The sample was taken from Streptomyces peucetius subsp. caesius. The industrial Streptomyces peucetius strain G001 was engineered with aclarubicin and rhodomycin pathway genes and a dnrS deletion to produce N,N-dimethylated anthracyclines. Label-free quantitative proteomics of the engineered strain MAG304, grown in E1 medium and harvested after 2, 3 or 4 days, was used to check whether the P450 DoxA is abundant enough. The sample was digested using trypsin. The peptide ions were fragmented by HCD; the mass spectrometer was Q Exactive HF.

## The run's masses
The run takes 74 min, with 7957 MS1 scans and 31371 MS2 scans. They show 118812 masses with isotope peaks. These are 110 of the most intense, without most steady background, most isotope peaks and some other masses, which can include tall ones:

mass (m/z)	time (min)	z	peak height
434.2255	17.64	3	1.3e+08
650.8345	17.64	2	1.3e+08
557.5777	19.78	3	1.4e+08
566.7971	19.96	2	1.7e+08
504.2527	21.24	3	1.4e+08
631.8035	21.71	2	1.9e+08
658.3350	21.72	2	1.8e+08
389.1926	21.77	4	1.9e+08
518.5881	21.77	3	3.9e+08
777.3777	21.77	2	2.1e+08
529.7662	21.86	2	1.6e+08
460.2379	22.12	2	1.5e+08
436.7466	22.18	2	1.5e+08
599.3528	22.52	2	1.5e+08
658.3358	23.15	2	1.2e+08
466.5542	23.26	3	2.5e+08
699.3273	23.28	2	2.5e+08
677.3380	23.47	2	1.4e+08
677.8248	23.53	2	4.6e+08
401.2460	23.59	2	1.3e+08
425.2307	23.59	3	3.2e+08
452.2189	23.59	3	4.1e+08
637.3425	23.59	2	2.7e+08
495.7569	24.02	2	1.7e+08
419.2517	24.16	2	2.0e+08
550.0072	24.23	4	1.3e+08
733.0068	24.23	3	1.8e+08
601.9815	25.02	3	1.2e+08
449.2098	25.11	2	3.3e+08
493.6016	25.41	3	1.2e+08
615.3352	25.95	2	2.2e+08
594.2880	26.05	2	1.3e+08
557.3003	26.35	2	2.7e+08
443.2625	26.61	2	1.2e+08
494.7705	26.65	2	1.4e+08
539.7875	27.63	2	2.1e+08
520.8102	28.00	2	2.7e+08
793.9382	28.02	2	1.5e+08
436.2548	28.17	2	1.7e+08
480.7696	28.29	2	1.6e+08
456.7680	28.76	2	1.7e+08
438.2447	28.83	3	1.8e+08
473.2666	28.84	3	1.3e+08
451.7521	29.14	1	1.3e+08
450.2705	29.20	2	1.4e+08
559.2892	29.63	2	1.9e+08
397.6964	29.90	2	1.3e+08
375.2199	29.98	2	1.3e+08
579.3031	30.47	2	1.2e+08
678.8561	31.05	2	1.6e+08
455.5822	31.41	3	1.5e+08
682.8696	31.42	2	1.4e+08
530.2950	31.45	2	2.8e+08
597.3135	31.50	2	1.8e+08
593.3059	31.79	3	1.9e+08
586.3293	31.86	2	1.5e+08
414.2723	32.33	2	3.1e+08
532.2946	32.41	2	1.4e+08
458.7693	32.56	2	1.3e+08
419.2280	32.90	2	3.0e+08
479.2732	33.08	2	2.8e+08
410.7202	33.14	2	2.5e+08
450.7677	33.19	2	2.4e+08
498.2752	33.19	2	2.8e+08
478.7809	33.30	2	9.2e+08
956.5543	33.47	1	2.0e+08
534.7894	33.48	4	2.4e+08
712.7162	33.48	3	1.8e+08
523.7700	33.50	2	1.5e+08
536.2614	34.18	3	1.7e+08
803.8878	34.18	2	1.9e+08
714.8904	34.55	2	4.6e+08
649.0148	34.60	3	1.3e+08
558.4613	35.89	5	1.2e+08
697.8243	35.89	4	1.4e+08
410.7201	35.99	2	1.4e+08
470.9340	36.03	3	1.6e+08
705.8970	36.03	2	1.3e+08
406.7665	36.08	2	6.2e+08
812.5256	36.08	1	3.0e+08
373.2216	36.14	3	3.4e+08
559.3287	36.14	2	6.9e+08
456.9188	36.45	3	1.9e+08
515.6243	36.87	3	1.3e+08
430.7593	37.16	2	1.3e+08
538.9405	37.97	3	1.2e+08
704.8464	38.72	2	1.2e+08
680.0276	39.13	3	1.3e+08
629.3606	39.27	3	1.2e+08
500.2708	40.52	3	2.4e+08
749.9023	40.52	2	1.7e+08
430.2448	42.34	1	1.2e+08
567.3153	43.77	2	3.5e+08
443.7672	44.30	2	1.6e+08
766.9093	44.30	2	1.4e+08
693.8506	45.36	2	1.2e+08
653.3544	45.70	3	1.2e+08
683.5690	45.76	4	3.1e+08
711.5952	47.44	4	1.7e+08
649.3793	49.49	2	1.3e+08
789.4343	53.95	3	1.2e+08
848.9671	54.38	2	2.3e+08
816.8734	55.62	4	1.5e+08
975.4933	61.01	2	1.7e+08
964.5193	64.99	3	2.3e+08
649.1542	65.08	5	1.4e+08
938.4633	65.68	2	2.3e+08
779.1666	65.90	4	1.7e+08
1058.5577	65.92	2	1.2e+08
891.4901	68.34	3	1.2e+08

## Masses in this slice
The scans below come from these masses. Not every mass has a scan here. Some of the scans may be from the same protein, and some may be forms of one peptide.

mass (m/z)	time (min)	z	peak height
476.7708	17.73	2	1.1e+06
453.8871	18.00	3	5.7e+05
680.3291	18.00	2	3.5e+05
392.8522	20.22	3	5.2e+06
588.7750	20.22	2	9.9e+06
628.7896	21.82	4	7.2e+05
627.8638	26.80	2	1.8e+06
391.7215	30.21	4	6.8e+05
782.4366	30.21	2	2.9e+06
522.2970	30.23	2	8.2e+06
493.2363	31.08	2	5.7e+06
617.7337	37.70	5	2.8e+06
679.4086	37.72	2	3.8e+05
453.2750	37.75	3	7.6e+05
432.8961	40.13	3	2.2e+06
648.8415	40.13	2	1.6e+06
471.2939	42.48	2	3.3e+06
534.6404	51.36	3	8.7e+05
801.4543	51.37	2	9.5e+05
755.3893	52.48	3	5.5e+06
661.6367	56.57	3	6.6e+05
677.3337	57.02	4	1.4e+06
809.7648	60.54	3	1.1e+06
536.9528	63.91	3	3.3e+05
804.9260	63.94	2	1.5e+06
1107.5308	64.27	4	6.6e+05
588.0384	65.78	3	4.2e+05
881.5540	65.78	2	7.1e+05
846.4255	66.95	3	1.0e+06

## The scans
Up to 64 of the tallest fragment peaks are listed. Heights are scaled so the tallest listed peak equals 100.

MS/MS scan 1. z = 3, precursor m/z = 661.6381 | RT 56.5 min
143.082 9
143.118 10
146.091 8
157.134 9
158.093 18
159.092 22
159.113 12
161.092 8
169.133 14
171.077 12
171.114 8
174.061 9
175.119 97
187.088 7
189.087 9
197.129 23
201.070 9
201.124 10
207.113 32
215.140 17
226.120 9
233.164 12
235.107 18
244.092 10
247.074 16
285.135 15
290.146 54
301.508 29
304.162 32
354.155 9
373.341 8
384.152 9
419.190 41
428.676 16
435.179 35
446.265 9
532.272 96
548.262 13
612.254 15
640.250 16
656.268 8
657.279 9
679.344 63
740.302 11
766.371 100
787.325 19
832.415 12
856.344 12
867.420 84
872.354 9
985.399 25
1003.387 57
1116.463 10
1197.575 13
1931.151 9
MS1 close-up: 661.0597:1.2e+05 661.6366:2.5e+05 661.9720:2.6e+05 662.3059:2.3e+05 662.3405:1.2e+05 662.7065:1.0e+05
Fragment assignments: 158.093 [y1-NH3] | 161.092 [TS-CO internal] | 171.077 [TS-H2O internal] | 175.119 [y1] | 189.087 [TS internal] | 197.129 [IT-H2O internal] | 207.113 [FS-CO internal] | 215.140 [IT internal] | 235.107 [FS internal] | 244.092 [DQ internal] | 247.074 [b2] | 285.135 [HF internal] | 290.146 [y2] | 419.190 [y3] | 428.676 [b7-H2O²⁺] | 532.272 [y4] | 612.254 [a5] | 640.250 [b5] | 679.344 [y5] | 766.371 [y6] | 787.325 [b6] | 856.344 [b7-H2O] | 867.420 [y7] | 1003.387 [b8] | 1116.463 [b9]
Rank 1: MDQQHFSEITSFLEDR (secure)
Source protein: Uncharacterized protein (OGH68_04910, A0ABY6I4S1)

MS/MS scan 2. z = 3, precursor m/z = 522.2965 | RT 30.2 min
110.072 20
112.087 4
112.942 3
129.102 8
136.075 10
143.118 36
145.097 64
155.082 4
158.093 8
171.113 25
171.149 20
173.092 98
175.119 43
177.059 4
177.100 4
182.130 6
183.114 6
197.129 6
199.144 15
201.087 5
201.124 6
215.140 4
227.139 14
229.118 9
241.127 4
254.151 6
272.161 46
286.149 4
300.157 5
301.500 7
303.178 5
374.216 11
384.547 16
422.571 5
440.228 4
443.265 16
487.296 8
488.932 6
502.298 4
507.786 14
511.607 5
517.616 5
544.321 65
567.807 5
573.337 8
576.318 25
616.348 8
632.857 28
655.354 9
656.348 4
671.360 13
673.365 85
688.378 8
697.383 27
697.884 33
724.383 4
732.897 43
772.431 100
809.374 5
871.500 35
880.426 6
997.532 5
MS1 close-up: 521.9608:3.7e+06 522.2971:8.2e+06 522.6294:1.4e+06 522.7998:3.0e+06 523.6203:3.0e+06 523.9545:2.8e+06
Fragment assignments: 110.072 [H immonium] | 112.087 [R-NH3 immonium] | 143.118 [a2] | 158.093 [y1-NH3] | 171.113 [b2] | 173.092 [AE-CO internal] | 175.119 [y1] | 201.087 [AE internal] | 272.161 [a3] | 286.149 [RE internal] | 300.157 [b3] | 443.265 [y7²⁺] | 487.296 [y4] | 488.932 [y12³⁺] | 507.786 [y8²⁺] | 567.807 [y9-NH3²⁺] | 576.318 [y9²⁺] | 616.348 [y5] | 632.857 [y10²⁺] | 688.378 [y11-H2O²⁺] | 697.383 [y11²⁺] | 697.884 [y11²⁺+i] | 724.383 [y12-NH3²⁺] | 732.897 [y12²⁺] | 772.431 [y6] | 997.532 [y8-NH3]
Rank 1: VAELHEIREQALR selected as M+1 (secure)

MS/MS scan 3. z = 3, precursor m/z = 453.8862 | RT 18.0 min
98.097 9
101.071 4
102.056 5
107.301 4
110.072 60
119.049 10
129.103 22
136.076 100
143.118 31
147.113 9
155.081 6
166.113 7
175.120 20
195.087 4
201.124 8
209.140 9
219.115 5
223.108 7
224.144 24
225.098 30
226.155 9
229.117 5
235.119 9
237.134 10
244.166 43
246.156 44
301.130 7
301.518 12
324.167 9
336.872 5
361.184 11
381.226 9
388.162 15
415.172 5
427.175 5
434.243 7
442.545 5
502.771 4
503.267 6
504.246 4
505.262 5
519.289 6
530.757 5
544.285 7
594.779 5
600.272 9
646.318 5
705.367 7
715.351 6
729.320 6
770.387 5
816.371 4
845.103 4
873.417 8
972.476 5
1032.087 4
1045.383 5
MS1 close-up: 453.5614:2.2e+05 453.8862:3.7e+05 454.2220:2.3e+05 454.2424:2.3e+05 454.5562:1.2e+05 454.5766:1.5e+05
Fragment assignments: 110.072 [H immonium] | 129.103 [y1-H2O] | 136.076 [Y immonium] | 147.113 [y1] | 223.108 [a2] | 226.155 [y2-H2O] | 244.166 [y2] | 324.167 [SHV internal] | 381.226 [y3] | 388.162 [b3] | 415.172 [NYH internal] | 544.285 [y4] | 715.351 [y6] | 816.371 [b8] | 873.417 [y8] | 972.476 [y9]
Rank 1: YSHVGTGNYHPK (secure)
Source protein: Polyphosphate kinase (ppk, A0ABY6I7N9)

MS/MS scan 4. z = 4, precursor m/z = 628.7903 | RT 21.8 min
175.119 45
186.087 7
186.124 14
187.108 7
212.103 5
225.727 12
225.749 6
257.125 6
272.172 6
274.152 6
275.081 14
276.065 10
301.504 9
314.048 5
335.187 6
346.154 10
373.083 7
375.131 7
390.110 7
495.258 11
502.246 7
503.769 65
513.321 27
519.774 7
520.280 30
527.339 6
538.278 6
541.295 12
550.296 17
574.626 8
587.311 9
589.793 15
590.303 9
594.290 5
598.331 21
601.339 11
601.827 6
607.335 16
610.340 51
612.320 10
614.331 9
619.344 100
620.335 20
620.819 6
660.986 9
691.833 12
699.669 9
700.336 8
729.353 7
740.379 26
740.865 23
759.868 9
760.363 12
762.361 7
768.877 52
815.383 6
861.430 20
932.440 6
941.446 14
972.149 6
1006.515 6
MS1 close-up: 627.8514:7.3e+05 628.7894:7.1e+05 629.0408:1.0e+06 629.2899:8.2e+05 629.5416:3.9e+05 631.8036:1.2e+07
Fragment assignments: none
Rank 1: not identified

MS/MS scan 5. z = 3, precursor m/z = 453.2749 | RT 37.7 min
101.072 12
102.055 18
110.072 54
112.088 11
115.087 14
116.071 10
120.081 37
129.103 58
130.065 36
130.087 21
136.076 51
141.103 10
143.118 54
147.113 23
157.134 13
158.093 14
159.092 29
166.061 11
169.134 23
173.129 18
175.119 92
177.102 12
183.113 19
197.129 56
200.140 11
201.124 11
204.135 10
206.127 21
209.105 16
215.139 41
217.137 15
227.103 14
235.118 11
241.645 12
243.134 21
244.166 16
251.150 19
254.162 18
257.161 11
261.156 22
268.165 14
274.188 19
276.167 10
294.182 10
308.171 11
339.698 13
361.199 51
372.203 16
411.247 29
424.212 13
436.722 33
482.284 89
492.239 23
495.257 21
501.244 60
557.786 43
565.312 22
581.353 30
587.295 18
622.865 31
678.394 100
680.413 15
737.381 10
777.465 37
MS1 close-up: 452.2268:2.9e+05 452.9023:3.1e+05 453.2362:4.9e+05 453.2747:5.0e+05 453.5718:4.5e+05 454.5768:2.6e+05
Fragment assignments: 110.072 [H immonium] | 112.088 [R-NH3 immonium] | 158.093 [y1-NH3] | 175.119 [y1] | 206.127 [y3²⁺] | 241.645 [y4²⁺] | 257.161 [y2-NH3] | 274.188 [y2] | 308.171 [VAH internal] | 339.698 [b6²⁺] | 411.247 [y3] | 482.284 [y4] | 565.312 [PRPVD internal] | 581.353 [y5] | 622.865 [y11²⁺] | 678.394 [b6] | 777.465 [b7]
Rank 1: LPRPVDVVAHVR (secure)

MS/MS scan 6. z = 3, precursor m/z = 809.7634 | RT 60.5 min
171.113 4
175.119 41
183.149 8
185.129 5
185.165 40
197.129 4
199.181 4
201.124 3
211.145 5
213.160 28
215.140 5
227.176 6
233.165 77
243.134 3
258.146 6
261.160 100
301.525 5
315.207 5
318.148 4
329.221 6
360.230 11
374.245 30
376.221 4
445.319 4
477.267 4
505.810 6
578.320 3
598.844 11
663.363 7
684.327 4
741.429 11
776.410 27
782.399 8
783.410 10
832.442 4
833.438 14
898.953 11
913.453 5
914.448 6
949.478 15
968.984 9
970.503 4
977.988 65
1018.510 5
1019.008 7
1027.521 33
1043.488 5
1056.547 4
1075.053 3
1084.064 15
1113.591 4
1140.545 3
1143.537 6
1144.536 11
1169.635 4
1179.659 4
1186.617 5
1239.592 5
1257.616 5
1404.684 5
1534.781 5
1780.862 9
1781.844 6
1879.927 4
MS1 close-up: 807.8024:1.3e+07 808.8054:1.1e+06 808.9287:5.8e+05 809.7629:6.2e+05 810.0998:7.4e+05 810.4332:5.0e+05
Fragment assignments: 175.119 [y1] | 199.181 [LL-CO internal] | 215.140 [EL-CO internal] | 227.176 [LL internal] | 233.165 [a2] | 243.134 [EL internal] | 258.146 [VGT internal] | 261.160 [b2] | 374.245 [b3] | 505.810 [y8²⁺] | 598.844 [y10²⁺] | 663.363 [y11²⁺] | 741.429 [y6] | 776.410 [y13²⁺] | 833.438 [y14²⁺] | 898.953 [y15²⁺] | 949.478 [y16²⁺] | 968.984 [y17-H2O²⁺] | 977.988 [y17²⁺] | 1018.510 [y18-H2O²⁺] | 1019.008 [y18-NH3²⁺] | 1027.521 [y18²⁺] | 1075.053 [y19-H2O²⁺] | 1084.064 [y19²⁺] | 1179.659 [y10-NH3] | 1534.781 [y13-NH3] | 1879.927 [y16-H2O]
Rank 1: FLLVGTMNPEEGELRPQLLDR (secure)
Source protein: Mg-protoporphyrin IX chelatase (OGH68_08065, A0ABY6I6S7)
Probably co-isolated: VIFLTEMGFTTTQK, 2+, precursor 808.43. Ions: 213.160 [b2] | 360.230 [b3] | 376.221 [y3] | 477.267 [y4] | 1143.537 [y10]

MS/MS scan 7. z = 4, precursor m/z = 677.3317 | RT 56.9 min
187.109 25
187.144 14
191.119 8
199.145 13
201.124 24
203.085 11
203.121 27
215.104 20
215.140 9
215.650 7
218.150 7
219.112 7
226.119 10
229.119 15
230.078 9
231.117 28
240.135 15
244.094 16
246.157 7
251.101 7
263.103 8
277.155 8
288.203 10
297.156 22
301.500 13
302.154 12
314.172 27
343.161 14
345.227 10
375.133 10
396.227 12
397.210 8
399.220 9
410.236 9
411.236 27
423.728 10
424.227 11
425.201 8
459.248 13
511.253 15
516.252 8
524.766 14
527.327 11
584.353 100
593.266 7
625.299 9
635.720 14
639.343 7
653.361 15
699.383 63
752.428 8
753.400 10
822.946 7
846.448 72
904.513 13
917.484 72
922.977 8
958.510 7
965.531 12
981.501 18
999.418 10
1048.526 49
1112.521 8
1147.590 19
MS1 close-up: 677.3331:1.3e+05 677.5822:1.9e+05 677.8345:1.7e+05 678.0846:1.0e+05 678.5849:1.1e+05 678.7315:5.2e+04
Fragment assignments: none
Rank 1: unassigned

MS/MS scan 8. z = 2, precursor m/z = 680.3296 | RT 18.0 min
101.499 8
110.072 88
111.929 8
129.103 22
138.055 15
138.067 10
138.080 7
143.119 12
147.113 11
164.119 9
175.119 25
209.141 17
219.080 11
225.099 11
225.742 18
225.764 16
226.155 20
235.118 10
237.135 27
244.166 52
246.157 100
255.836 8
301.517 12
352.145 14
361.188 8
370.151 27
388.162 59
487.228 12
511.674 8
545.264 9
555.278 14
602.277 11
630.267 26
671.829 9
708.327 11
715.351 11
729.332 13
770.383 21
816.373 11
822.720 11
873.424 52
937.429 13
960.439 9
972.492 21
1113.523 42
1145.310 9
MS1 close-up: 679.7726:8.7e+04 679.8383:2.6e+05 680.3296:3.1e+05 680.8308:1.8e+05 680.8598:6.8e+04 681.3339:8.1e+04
Same neutral mass as scan 3, in a different charge state and at about the same time. Shared peaks include scan 3's b3, b8, y1, y2, y6, y8 and y9.
Fragment assignments: 110.072 [H immonium] | 129.103 [y1-H2O] | 147.113 [y1] | 226.155 [y2-H2O] | 244.166 [y2] | 370.151 [b3-H2O] | 388.162 [b3] | 487.228 [b4] | 555.278 [y10²⁺] | 715.351 [y6] | 816.373 [b8] | 873.424 [y8] | 972.492 [y9]
Rank 1: YSHVGTGNYHPK (secure)
Source protein: Polyphosphate kinase (ppk, A0ABY6I7N9)

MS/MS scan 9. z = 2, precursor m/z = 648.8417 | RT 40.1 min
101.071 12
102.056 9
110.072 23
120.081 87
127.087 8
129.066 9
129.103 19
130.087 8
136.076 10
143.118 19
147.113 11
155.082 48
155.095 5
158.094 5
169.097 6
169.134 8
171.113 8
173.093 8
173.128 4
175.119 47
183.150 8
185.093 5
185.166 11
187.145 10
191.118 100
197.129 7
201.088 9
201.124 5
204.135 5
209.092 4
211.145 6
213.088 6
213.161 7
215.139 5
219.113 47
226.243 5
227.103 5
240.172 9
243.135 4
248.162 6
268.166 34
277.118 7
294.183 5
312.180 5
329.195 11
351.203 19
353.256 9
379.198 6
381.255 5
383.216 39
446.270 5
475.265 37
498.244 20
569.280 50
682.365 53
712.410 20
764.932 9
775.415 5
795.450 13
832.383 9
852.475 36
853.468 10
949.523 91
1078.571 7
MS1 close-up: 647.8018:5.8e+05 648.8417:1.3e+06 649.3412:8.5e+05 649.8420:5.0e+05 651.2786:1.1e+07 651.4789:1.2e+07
Fragment assignments: 102.056 [E immonium] | 110.072 [H immonium] | 120.081 [F immonium] | 127.087 [PG-CO internal] | 143.118 [GL-CO internal] | 155.082 [PG internal] | 158.094 [y1-NH3] | 171.113 [GL internal] | 175.119 [y1] | 191.118 [a2] | 209.092 [EP-H2O internal] | 219.113 [b2] | 227.103 [EP internal] | 268.166 [PGL internal] | 277.118 [FE internal] | 312.180 [y2] | 383.216 [y3] | 475.265 [y9²⁺] | 498.244 [y4] | 569.280 [y5] | 682.365 [y6] | 795.450 [y7] | 852.475 [y8] | 949.523 [y9] | 1078.571 [y10]
Rank 1: AFEPGLLADAHR (secure)
Source protein: Mg-protoporphyrin IX chelatase (OGH68_08065, A0ABY6I6S7)

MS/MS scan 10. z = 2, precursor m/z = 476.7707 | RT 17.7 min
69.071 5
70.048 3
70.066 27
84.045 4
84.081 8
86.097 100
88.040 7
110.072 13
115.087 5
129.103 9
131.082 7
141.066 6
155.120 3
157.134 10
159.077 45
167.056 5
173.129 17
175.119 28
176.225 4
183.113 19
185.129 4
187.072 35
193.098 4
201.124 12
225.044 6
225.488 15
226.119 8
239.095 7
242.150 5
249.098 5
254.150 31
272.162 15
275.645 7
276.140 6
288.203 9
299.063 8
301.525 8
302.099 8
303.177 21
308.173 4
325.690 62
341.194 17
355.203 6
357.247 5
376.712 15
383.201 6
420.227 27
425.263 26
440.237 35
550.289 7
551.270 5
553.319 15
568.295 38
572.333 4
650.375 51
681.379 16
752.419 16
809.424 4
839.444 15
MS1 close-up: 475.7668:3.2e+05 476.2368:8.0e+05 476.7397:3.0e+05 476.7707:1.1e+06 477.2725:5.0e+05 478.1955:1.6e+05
Fragment assignments: 86.097 [L/I immonium] | 110.072 [H immonium] | 157.134 [LA-CO internal] | 173.129 [a2] | 175.119 [y1] | 183.113 [b2-H2O] | 185.129 [LA internal] | 201.124 [b2] | 242.150 [AGI internal] | 254.150 [b3-H2O] | 272.162 [b3] | 303.177 [y3] | 308.173 [GIH internal] | 325.690 [b7²⁺] | 341.194 [y7²⁺] | 376.712 [y8²⁺] | 440.237 [y4] | 553.319 [y5] | 650.375 [b7] | 681.379 [y7] | 752.419 [y8]
Rank 1: SLAAGIHGAR (probable); else LSAAGIHGAR (outside chance)

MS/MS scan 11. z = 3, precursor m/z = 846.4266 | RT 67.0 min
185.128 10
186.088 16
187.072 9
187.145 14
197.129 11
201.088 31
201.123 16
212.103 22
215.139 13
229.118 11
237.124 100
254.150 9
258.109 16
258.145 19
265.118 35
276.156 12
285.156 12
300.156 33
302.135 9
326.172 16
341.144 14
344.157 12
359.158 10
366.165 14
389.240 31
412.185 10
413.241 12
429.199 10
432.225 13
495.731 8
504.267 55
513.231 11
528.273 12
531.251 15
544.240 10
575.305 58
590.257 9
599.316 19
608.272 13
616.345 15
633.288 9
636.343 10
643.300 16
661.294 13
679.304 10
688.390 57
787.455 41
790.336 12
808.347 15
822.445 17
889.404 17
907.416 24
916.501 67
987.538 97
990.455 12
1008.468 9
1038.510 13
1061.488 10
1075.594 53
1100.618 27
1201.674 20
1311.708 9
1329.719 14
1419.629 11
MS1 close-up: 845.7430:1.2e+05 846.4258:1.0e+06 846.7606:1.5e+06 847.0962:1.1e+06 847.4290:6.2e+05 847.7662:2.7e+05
Fragment assignments: 185.128 [LA internal] | 186.088 [GQ internal] | 187.072 [EG internal] | 187.145 [TL-CO internal] | 197.129 [TL-H2O internal] | 201.088 [AE internal] | 201.123 [VT internal] | 215.139 [TL internal] | 229.118 [EV internal] | 237.124 [a2] | 258.109 [AEG internal] | 258.145 [y2-H2O] | 265.118 [b2] | 276.156 [y2] | 300.156 [AEV internal] | 302.135 [TAE internal] | 344.157 [TGGQ internal] | 359.158 [TAEG internal] | 366.165 [b3] | 389.240 [y3] | 413.241 [LAEV internal] | 429.199 [ADLE internal] | 504.267 [y4] | 575.305 [y5] | 590.257 [b6-H2O] | 608.272 [b6] | 661.294 [b7-H2O] | 679.304 [b7] | 688.390 [y6] | 787.455 [y7] | 790.336 [b8-H2O] | 808.347 [b8] | 889.404 [b9-H2O] | 907.416 [b9] | 916.501 [y8] | 987.538 [y9] | 990.455 [b10-H2O] | 1008.468 [b10] | 1061.488 [b11-H2O] | 1100.618 [y10] | 1201.674 [y11] | 1311.708 [y13-H2O] | 1329.719 [y13] | 1419.629 [b15-H2O]
Rank 1: TYTGGQAEVTAEGATLAEVIADLEK (secure)

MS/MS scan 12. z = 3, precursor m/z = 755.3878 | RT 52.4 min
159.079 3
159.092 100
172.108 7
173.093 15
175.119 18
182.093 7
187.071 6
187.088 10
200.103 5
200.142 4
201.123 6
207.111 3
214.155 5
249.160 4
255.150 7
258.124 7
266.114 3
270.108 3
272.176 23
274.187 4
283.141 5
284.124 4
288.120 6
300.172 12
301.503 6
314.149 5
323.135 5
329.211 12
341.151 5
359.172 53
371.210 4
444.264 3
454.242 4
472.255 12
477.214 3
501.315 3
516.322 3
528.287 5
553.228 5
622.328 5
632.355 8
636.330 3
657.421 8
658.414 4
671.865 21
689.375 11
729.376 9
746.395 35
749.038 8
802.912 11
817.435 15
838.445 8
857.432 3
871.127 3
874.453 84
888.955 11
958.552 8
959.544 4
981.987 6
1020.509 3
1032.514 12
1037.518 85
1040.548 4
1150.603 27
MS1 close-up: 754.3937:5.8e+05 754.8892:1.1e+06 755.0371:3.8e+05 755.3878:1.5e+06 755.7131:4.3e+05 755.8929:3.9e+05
Fragment assignments: none
Rank 1: unknown

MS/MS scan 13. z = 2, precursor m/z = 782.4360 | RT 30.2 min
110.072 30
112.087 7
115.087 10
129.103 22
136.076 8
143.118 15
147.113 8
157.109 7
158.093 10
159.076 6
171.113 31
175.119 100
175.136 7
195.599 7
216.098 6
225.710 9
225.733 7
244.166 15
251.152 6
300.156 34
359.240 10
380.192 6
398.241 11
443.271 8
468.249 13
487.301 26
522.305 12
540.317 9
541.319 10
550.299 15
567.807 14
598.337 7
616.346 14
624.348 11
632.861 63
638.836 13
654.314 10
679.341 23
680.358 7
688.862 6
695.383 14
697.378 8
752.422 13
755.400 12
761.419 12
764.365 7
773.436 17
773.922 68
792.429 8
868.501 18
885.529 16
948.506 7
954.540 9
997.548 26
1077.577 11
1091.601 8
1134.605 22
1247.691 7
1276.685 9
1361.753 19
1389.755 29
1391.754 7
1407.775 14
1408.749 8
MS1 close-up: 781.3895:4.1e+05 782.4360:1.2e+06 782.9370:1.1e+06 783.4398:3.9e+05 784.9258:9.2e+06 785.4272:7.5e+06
Fragment assignments: 110.072 [H immonium] | 112.087 [R-NH3 immonium] | 143.118 [a2] | 157.109 [y1-H2O] | 158.093 [y1-NH3] | 171.113 [b2] | 175.119 [y1] | 251.152 [LH internal] | 300.156 [b3] | 359.240 [y3] | 380.192 [ELH internal] | 443.271 [y7²⁺] | 487.301 [y4] | 522.305 [a5] | 550.299 [b5] | 567.807 [y9-NH3²⁺] | 598.337 [y5-H2O] | 616.346 [y5] | 624.348 [y10-NH3²⁺] | 632.861 [y10²⁺] | 638.836 [b11²⁺] | 679.341 [b6] | 688.862 [y11-NH3²⁺] | 695.383 [b12²⁺] | 697.378 [y11²⁺] | 773.436 [precursor-H2O²⁺] | 773.922 [precursor-NH3²⁺] | 792.429 [b7] | 868.501 [y7-NH3] | 885.529 [y7] | 997.548 [y8-NH3] | 1077.577 [b9] | 1134.605 [y9-NH3] | 1247.691 [y10-NH3] | 1276.685 [b11] | 1361.753 [a12] | 1389.755 [b12]
Rank 1: VAELHEIREQALR (secure)

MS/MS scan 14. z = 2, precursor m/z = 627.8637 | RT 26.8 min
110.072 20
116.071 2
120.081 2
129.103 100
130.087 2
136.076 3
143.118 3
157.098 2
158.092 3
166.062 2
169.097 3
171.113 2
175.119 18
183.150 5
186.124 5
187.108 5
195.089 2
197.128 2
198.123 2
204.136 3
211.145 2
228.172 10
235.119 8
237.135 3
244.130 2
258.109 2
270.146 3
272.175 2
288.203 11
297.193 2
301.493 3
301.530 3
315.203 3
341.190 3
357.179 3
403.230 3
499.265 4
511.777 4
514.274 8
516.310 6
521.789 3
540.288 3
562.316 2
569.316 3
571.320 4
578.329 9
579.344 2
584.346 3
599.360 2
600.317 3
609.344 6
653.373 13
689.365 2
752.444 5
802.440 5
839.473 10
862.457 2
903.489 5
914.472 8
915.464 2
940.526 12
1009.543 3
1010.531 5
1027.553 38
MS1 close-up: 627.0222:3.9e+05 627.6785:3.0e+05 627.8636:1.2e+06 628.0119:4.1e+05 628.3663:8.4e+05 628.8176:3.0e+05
Fragment assignments: 110.072 [H immonium] | 211.145 [b2-NH3] | 228.172 [b2] | 288.203 [y2] | 297.193 [b3-H2O] | 315.203 [b3] | 403.230 [y3] | 516.310 [y4] | 562.316 [b10²⁺] | 578.329 [y10²⁺] | 584.346 [b6-H2O] | 653.373 [y5] | 752.444 [y6] | 839.473 [y7] | 940.526 [y8] | 1009.543 [y9-H2O] | 1010.531 [y9-NH3] | 1027.553 [y9]
Rank 1: VKSTSVHIDRL (secure)

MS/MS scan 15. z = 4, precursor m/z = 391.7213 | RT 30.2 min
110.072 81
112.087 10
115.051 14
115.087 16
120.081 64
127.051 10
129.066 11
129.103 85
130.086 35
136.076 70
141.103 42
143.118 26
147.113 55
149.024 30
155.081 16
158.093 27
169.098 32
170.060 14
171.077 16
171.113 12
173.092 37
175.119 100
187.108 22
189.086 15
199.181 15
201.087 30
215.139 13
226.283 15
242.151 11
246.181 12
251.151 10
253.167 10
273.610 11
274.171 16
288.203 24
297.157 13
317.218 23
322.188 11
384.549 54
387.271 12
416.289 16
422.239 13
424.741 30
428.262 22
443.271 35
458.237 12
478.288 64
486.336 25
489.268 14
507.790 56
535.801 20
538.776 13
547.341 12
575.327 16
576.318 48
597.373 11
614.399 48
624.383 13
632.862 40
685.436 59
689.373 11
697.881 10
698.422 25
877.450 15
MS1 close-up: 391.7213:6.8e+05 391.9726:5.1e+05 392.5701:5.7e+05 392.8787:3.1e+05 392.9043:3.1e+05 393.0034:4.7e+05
Same neutral mass as scan 13, in a different charge state and at about the same time. Recurring here: that scan's b2, y1, y7²⁺ and y10²⁺.
Fragment assignments: 110.072 [H immonium] | 112.087 [R-NH3 immonium] | 143.118 [a2] | 158.093 [y1-NH3] | 171.113 [b2] | 175.119 [y1] | 288.203 [y2] | 384.549 [y9³⁺] | 422.239 [y10³⁺] | 443.271 [y7²⁺] | 507.790 [y8²⁺] | 576.318 [y9²⁺] | 632.862 [y10²⁺]
Rank 1: VAELHEIREQALR (secure)
Probably co-isolated: IRGTFNAVAVK, 3+, precursor 392.57. Ions: 147.113 [y1] | 246.181 [y2] | 317.218 [y3] | 416.289 [y4] | 428.262 [b4] | 689.373 [b6]

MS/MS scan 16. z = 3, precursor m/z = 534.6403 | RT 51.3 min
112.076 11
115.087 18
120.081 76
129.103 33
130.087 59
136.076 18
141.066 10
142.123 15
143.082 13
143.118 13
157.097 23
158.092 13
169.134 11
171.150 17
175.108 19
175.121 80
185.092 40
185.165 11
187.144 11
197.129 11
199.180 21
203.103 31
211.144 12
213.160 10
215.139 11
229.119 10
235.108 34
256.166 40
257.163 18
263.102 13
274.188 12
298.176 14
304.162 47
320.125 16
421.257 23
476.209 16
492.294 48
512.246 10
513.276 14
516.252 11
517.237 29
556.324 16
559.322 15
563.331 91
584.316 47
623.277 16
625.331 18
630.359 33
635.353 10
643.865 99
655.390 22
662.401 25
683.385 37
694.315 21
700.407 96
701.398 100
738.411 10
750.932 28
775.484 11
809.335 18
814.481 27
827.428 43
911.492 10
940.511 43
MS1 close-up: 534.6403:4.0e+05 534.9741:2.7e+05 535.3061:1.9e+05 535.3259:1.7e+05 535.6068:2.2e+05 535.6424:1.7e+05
Fragment assignments: 120.081 [F immonium] | 158.092 [y1-NH3] | 175.108 [a2] | 175.121 [y1] | 185.092 [b2-H2O] | 185.165 [LV-CO internal] | 187.144 [TL-CO internal] | 197.129 [TL-H2O internal] | 203.103 [b2] | 211.144 [LP internal] | 213.160 [LV internal] | 215.139 [TL internal] | 257.163 [y2-NH3] | 274.188 [y2] | 298.176 [b3-H2O] | 421.257 [y3] | 492.294 [y4] | 512.246 [PREE internal] | 563.331 [y5] | 625.331 [PREEL internal] | 635.353 [y11-NH3²⁺] | 643.865 [y11²⁺] | 662.401 [y6] | 700.407 [y12²⁺] | 750.932 [y13²⁺] | 775.484 [y7] | 827.428 [b7] | 940.511 [b8]
Rank 1: TTLPREELVAAFVR (secure)
Probably co-isolated: AALIAALEAAR, 2+, precursor 535.32. Ions: 143.082 [b2] | 256.166 [b3] | 559.322 [y5] | 630.359 [y6] | 701.398 [y7] | 814.481 [y8]

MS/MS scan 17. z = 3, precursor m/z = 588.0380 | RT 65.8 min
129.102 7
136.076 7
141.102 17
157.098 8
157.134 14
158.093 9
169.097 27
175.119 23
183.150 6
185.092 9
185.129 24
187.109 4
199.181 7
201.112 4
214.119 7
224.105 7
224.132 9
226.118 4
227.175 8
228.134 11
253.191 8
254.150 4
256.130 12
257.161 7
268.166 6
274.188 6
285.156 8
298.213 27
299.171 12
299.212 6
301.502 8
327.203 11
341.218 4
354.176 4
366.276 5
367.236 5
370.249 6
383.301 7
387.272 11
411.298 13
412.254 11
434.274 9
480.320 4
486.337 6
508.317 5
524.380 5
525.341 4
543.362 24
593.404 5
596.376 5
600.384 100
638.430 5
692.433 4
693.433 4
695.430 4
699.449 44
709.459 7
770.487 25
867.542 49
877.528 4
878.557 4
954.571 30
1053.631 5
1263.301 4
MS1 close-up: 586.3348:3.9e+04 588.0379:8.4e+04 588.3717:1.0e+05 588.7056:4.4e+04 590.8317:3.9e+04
Fragment assignments: 129.102 [VG-CO internal] | 141.102 [PA-CO internal] | 157.098 [VG internal] | 157.134 [a2] | 158.093 [y1-NH3] | 169.097 [PA internal] | 175.119 [y1] | 185.092 [SP internal] | 185.129 [b2] | 187.109 [VS internal] | 199.181 [LL-CO internal] | 214.119 [VGG internal] | 227.175 [LL internal] | 228.134 [LN internal] | 256.130 [SPA internal] | 257.161 [y2-NH3] | 268.166 [PAV internal] | 274.188 [y2] | 285.156 [NAV internal] | 298.213 [b3] | 299.171 [LNA internal] | 327.203 [GGVL internal] | 341.218 [LLN internal] | 370.249 [y3-NH3] | 383.301 [a4] | 387.272 [y3] | 411.298 [b4] | 412.254 [LLNA internal] | 434.274 [y9²⁺] | 486.337 [y4] | 524.380 [b5] | 543.362 [y5] | 600.384 [y6] | 638.430 [b6] | 692.433 [b7-NH3] | 699.449 [y7] | 709.459 [b7] | 770.487 [y8] | 867.542 [y9] | 954.571 [y10] | 1053.631 [y11]
Rank 1: LALLLNAVSPAVGGVLVR (secure)
Source protein: Mg-protoporphyrin IX chelatase (OGH68_08065, A0ABY6I6S7)

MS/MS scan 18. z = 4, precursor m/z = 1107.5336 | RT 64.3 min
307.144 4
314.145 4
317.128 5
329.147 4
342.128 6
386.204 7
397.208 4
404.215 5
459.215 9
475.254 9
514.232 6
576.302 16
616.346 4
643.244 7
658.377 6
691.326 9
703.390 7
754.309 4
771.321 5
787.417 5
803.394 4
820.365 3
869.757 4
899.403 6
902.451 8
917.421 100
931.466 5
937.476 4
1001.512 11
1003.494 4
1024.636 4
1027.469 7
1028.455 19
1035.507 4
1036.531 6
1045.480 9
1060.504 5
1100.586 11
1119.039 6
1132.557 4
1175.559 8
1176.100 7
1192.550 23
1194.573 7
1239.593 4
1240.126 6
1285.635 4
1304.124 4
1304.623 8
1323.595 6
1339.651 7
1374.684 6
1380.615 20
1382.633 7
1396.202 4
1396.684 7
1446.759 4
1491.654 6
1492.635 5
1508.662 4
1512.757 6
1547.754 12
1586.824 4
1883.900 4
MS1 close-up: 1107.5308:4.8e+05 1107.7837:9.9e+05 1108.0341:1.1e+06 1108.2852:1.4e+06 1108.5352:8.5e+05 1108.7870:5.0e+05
Fragment assignments: 314.145 [QQG internal] | 317.128 [QGM internal] | 329.147 [QEA internal] | 342.128 [PED internal] | 386.204 [y3-H2O] | 404.215 [y3] | 459.215 [y8²⁺] | 475.254 [y4] | 514.232 [y9-H2O²⁺] | 576.302 [y5] | 658.377 [b6] | 691.326 [y6] | 787.417 [b7] | 820.365 [y7] | 869.757 [b23³⁺] | 899.403 [y8-H2O] | 902.451 [b8] | 917.421 [y8] | 1001.512 [b9] | 1027.469 [y9-H2O] | 1028.455 [y9-NH3] | 1035.507 [b28³⁺] | 1045.480 [y9] | 1100.586 [b10] | 1119.039 [b20²⁺] | 1175.559 [b21²⁺] | 1192.550 [y10] | 1239.593 [b22²⁺] | 1304.124 [b23²⁺] | 1304.623 [b23²⁺+i] | 1323.595 [y11] | 1339.651 [b24²⁺] | 1380.615 [y12] | 1396.202 [b25²⁺] | 1491.654 [y13-NH3] | 1508.662 [y13] | 1547.754 [b14]
Rank 1: VDTTKLEDVVGQFDPTHPEQLQEALQQGMFQPEDTAEQK (secure)

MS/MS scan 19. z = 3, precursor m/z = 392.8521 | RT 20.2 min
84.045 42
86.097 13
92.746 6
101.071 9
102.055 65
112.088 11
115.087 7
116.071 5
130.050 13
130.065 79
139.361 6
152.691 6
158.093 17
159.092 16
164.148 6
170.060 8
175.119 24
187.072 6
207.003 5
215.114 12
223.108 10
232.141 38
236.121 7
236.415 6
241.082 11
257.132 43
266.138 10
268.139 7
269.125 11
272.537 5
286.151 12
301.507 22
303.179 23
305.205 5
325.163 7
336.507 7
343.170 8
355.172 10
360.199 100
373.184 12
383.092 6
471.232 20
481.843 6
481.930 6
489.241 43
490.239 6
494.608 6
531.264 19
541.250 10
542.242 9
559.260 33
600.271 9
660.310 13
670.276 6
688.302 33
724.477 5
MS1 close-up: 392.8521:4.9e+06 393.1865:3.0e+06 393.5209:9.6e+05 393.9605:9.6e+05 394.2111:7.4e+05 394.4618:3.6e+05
Fragment assignments: 84.045 [E-H2O immonium] | 102.055 [a1] | 112.088 [R-NH3 immonium] | 158.093 [y1-NH3] | 159.092 [W immonium] | 175.119 [y1] | 187.072 [EG internal] | 215.114 [y2-NH3] | 232.141 [y2] | 236.121 [y5-H2O²⁺] | 268.139 [b2-H2O] | 269.125 [b2-NH3] | 286.151 [b2] | 303.179 [y3] | 343.170 [y4-NH3] | 355.172 [b3-H2O] | 360.199 [y4] | 373.184 [b3] | 471.232 [y5-H2O] | 489.241 [y5] | 531.264 [a4] | 541.250 [b4-H2O] | 542.242 [b4-NH3] | 559.260 [b4] | 600.271 [y6-H2O] | 660.310 [a5] | 688.302 [b5]
Rank 1: ERSWEEGAGR (secure)

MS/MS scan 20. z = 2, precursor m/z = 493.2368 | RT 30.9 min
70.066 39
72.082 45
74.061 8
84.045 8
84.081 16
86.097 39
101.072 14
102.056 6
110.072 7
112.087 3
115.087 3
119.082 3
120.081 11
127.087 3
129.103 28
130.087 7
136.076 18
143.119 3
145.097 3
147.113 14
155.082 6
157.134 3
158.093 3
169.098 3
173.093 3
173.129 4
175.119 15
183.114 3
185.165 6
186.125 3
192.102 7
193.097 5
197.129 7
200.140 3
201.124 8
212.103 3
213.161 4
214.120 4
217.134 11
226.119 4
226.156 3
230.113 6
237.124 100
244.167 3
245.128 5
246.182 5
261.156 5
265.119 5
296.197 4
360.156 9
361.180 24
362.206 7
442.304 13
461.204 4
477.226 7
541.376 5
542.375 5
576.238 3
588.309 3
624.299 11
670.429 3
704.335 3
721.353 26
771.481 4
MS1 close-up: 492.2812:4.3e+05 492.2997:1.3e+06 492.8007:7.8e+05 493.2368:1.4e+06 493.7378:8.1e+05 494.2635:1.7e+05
Fragment assignments: 70.066 [P immonium] | 74.061 [a1] | 84.081 [K-NH3 immonium] | 120.081 [F immonium] | 129.103 [y1-H2O] | 130.087 [y1-NH3] | 136.076 [Y immonium] | 147.113 [y1] | 217.134 [PF-CO internal] | 230.113 [y4-H2O²⁺] | 237.124 [a2] | 245.128 [PF internal] | 261.156 [y2] | 265.119 [b2] | 360.156 [PFD internal] | 361.180 [y6²⁺] | 362.206 [y3] | 461.204 [PFDT internal] | 624.299 [y5] | 721.353 [y6]
Rank 1: TYPFDTNK (secure)

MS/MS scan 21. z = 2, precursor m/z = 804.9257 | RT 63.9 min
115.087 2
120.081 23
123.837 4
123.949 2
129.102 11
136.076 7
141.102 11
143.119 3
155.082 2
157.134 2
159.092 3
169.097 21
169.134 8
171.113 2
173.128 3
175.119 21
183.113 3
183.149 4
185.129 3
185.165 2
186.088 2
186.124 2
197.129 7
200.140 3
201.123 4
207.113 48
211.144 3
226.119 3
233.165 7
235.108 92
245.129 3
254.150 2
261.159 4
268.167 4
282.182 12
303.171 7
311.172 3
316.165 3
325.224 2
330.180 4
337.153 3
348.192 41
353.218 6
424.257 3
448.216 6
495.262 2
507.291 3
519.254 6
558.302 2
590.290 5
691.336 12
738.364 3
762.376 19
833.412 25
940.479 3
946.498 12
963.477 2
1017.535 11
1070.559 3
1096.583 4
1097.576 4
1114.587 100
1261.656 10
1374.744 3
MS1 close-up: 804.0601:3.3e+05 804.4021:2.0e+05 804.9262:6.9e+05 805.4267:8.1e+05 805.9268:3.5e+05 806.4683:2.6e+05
Fragment assignments: 120.081 [F immonium] | 141.102 [PA-CO internal] | 157.134 [AL-CO internal] | 169.097 [PA internal] | 175.119 [y1] | 185.129 [AL internal] | 207.113 [a2] | 233.165 [FL-CO internal] | 235.108 [b2] | 245.129 [FP internal] | 261.159 [FL internal] | 282.182 [PAL internal] | 316.165 [FPA internal] | 330.180 [b3-H2O] | 348.192 [b3] | 353.218 [PALA internal] | 424.257 [PALAA internal] | 448.216 [y4] | 495.262 [b4] | 519.254 [y5] | 590.290 [y6] | 691.336 [y7] | 762.376 [y8] | 833.412 [y9] | 946.498 [y10] | 1017.535 [y11] | 1096.583 [y12-H2O] | 1114.587 [y12] | 1261.656 [y13] | 1374.744 [y14]
Rank 1: SFLFPALAATAAGTDR (secure)

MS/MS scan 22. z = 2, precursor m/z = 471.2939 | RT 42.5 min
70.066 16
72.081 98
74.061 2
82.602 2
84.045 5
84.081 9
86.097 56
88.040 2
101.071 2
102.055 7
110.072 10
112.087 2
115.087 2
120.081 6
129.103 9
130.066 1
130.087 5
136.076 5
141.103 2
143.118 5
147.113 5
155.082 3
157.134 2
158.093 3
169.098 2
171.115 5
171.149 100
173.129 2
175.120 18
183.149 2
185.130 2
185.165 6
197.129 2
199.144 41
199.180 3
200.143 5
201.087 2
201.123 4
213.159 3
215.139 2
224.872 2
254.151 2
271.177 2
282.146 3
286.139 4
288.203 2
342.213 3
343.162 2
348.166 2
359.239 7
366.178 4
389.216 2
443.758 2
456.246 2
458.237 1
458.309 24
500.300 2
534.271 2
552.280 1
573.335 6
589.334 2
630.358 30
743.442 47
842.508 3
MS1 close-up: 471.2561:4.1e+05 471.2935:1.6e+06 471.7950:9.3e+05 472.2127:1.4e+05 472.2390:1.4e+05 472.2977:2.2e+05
Fragment assignments: 72.081 [V immonium] | 86.097 [L/I immonium] | 88.040 [D immonium] | 112.087 [R-NH3 immonium] | 143.118 [LG-CO internal] | 157.134 [AL-CO internal] | 158.093 [y1-NH3] | 171.115 [LG internal] | 171.149 [a2] | 175.120 [y1] | 185.130 [AL internal] | 185.165 [VL-CO internal] | 199.144 [b2] | 213.159 [VL internal] | 271.177 [y2-NH3] | 286.139 [LGD internal] | 288.203 [y2] | 342.213 [y3-NH3] | 343.162 [GDVA internal] | 359.239 [y3] | 458.309 [y4] | 573.335 [y5] | 630.358 [y6] | 743.442 [y7] | 842.508 [y8]
Rank 1: VVLGDVALR (secure)
Source protein: Mg-protoporphyrin IX chelatase (OGH68_08065, A0ABY6I6S7)

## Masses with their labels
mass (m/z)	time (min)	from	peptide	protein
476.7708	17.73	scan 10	SLAAGIHGAR	-
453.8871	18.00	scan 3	YSHVGTGNYHPK	ppk
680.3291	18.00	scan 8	YSHVGTGNYHPK	ppk
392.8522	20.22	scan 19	ERSWEEGAGR	-
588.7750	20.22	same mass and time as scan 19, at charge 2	ERSWEEGAGR	-
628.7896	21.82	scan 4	unlabelled	-
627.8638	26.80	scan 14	VKSTSVHIDRL	-
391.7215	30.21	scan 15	VAELHEIREQALR	-
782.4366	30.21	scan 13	VAELHEIREQALR	-
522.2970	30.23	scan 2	VAELHEIREQALR selected as M+1	-
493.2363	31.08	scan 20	TYPFDTNK	-
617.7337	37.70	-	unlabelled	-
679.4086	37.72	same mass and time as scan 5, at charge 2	LPRPVDVVAHVR	-
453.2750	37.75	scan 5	LPRPVDVVAHVR	-
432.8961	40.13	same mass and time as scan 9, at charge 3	AFEPGLLADAHR	Mg-protoporphyrin IX chelatase (A0ABY6I6S7)
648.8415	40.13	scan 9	AFEPGLLADAHR	Mg-protoporphyrin IX chelatase (A0ABY6I6S7)
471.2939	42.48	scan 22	VVLGDVALR	Mg-protoporphyrin IX chelatase (A0ABY6I6S7)
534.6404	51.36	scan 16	TTLPREELVAAFVR	-
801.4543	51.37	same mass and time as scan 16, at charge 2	TTLPREELVAAFVR	-
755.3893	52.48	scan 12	unlabelled	-
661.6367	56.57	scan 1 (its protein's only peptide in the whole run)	MDQQHFSEITSFLEDR	Uncharacterized protein (A0ABY6I4S1) (rests on one peptide)
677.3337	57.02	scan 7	unlabelled	-
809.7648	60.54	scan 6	FLLVGTMNPEEGELRPQLLDR	Mg-protoporphyrin IX chelatase (A0ABY6I6S7)
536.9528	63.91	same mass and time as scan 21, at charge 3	SFLFPALAATAAGTDR	-
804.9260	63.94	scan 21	SFLFPALAATAAGTDR	-
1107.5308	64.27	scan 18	VDTTKLEDVVGQFDPTHPEQLQEALQQGMFQPEDTAEQK	-
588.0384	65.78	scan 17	LALLLNAVSPAVGGVLVR	Mg-protoporphyrin IX chelatase (A0ABY6I6S7)
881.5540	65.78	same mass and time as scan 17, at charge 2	LALLLNAVSPAVGGVLVR	Mg-protoporphyrin IX chelatase (A0ABY6I6S7)
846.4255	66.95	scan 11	TYTGGQAEVTAEGATLAEVIADLEK	-

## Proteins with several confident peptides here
- Scans 6, 9, 17 and 22: 4 peptides of Mg-protoporphyrin IX chelatase (OGH68_08065, A0ABY6I6S7). These scans cover residues 18-35, 121-132, 175-195 and 253-261 of its 679 residues.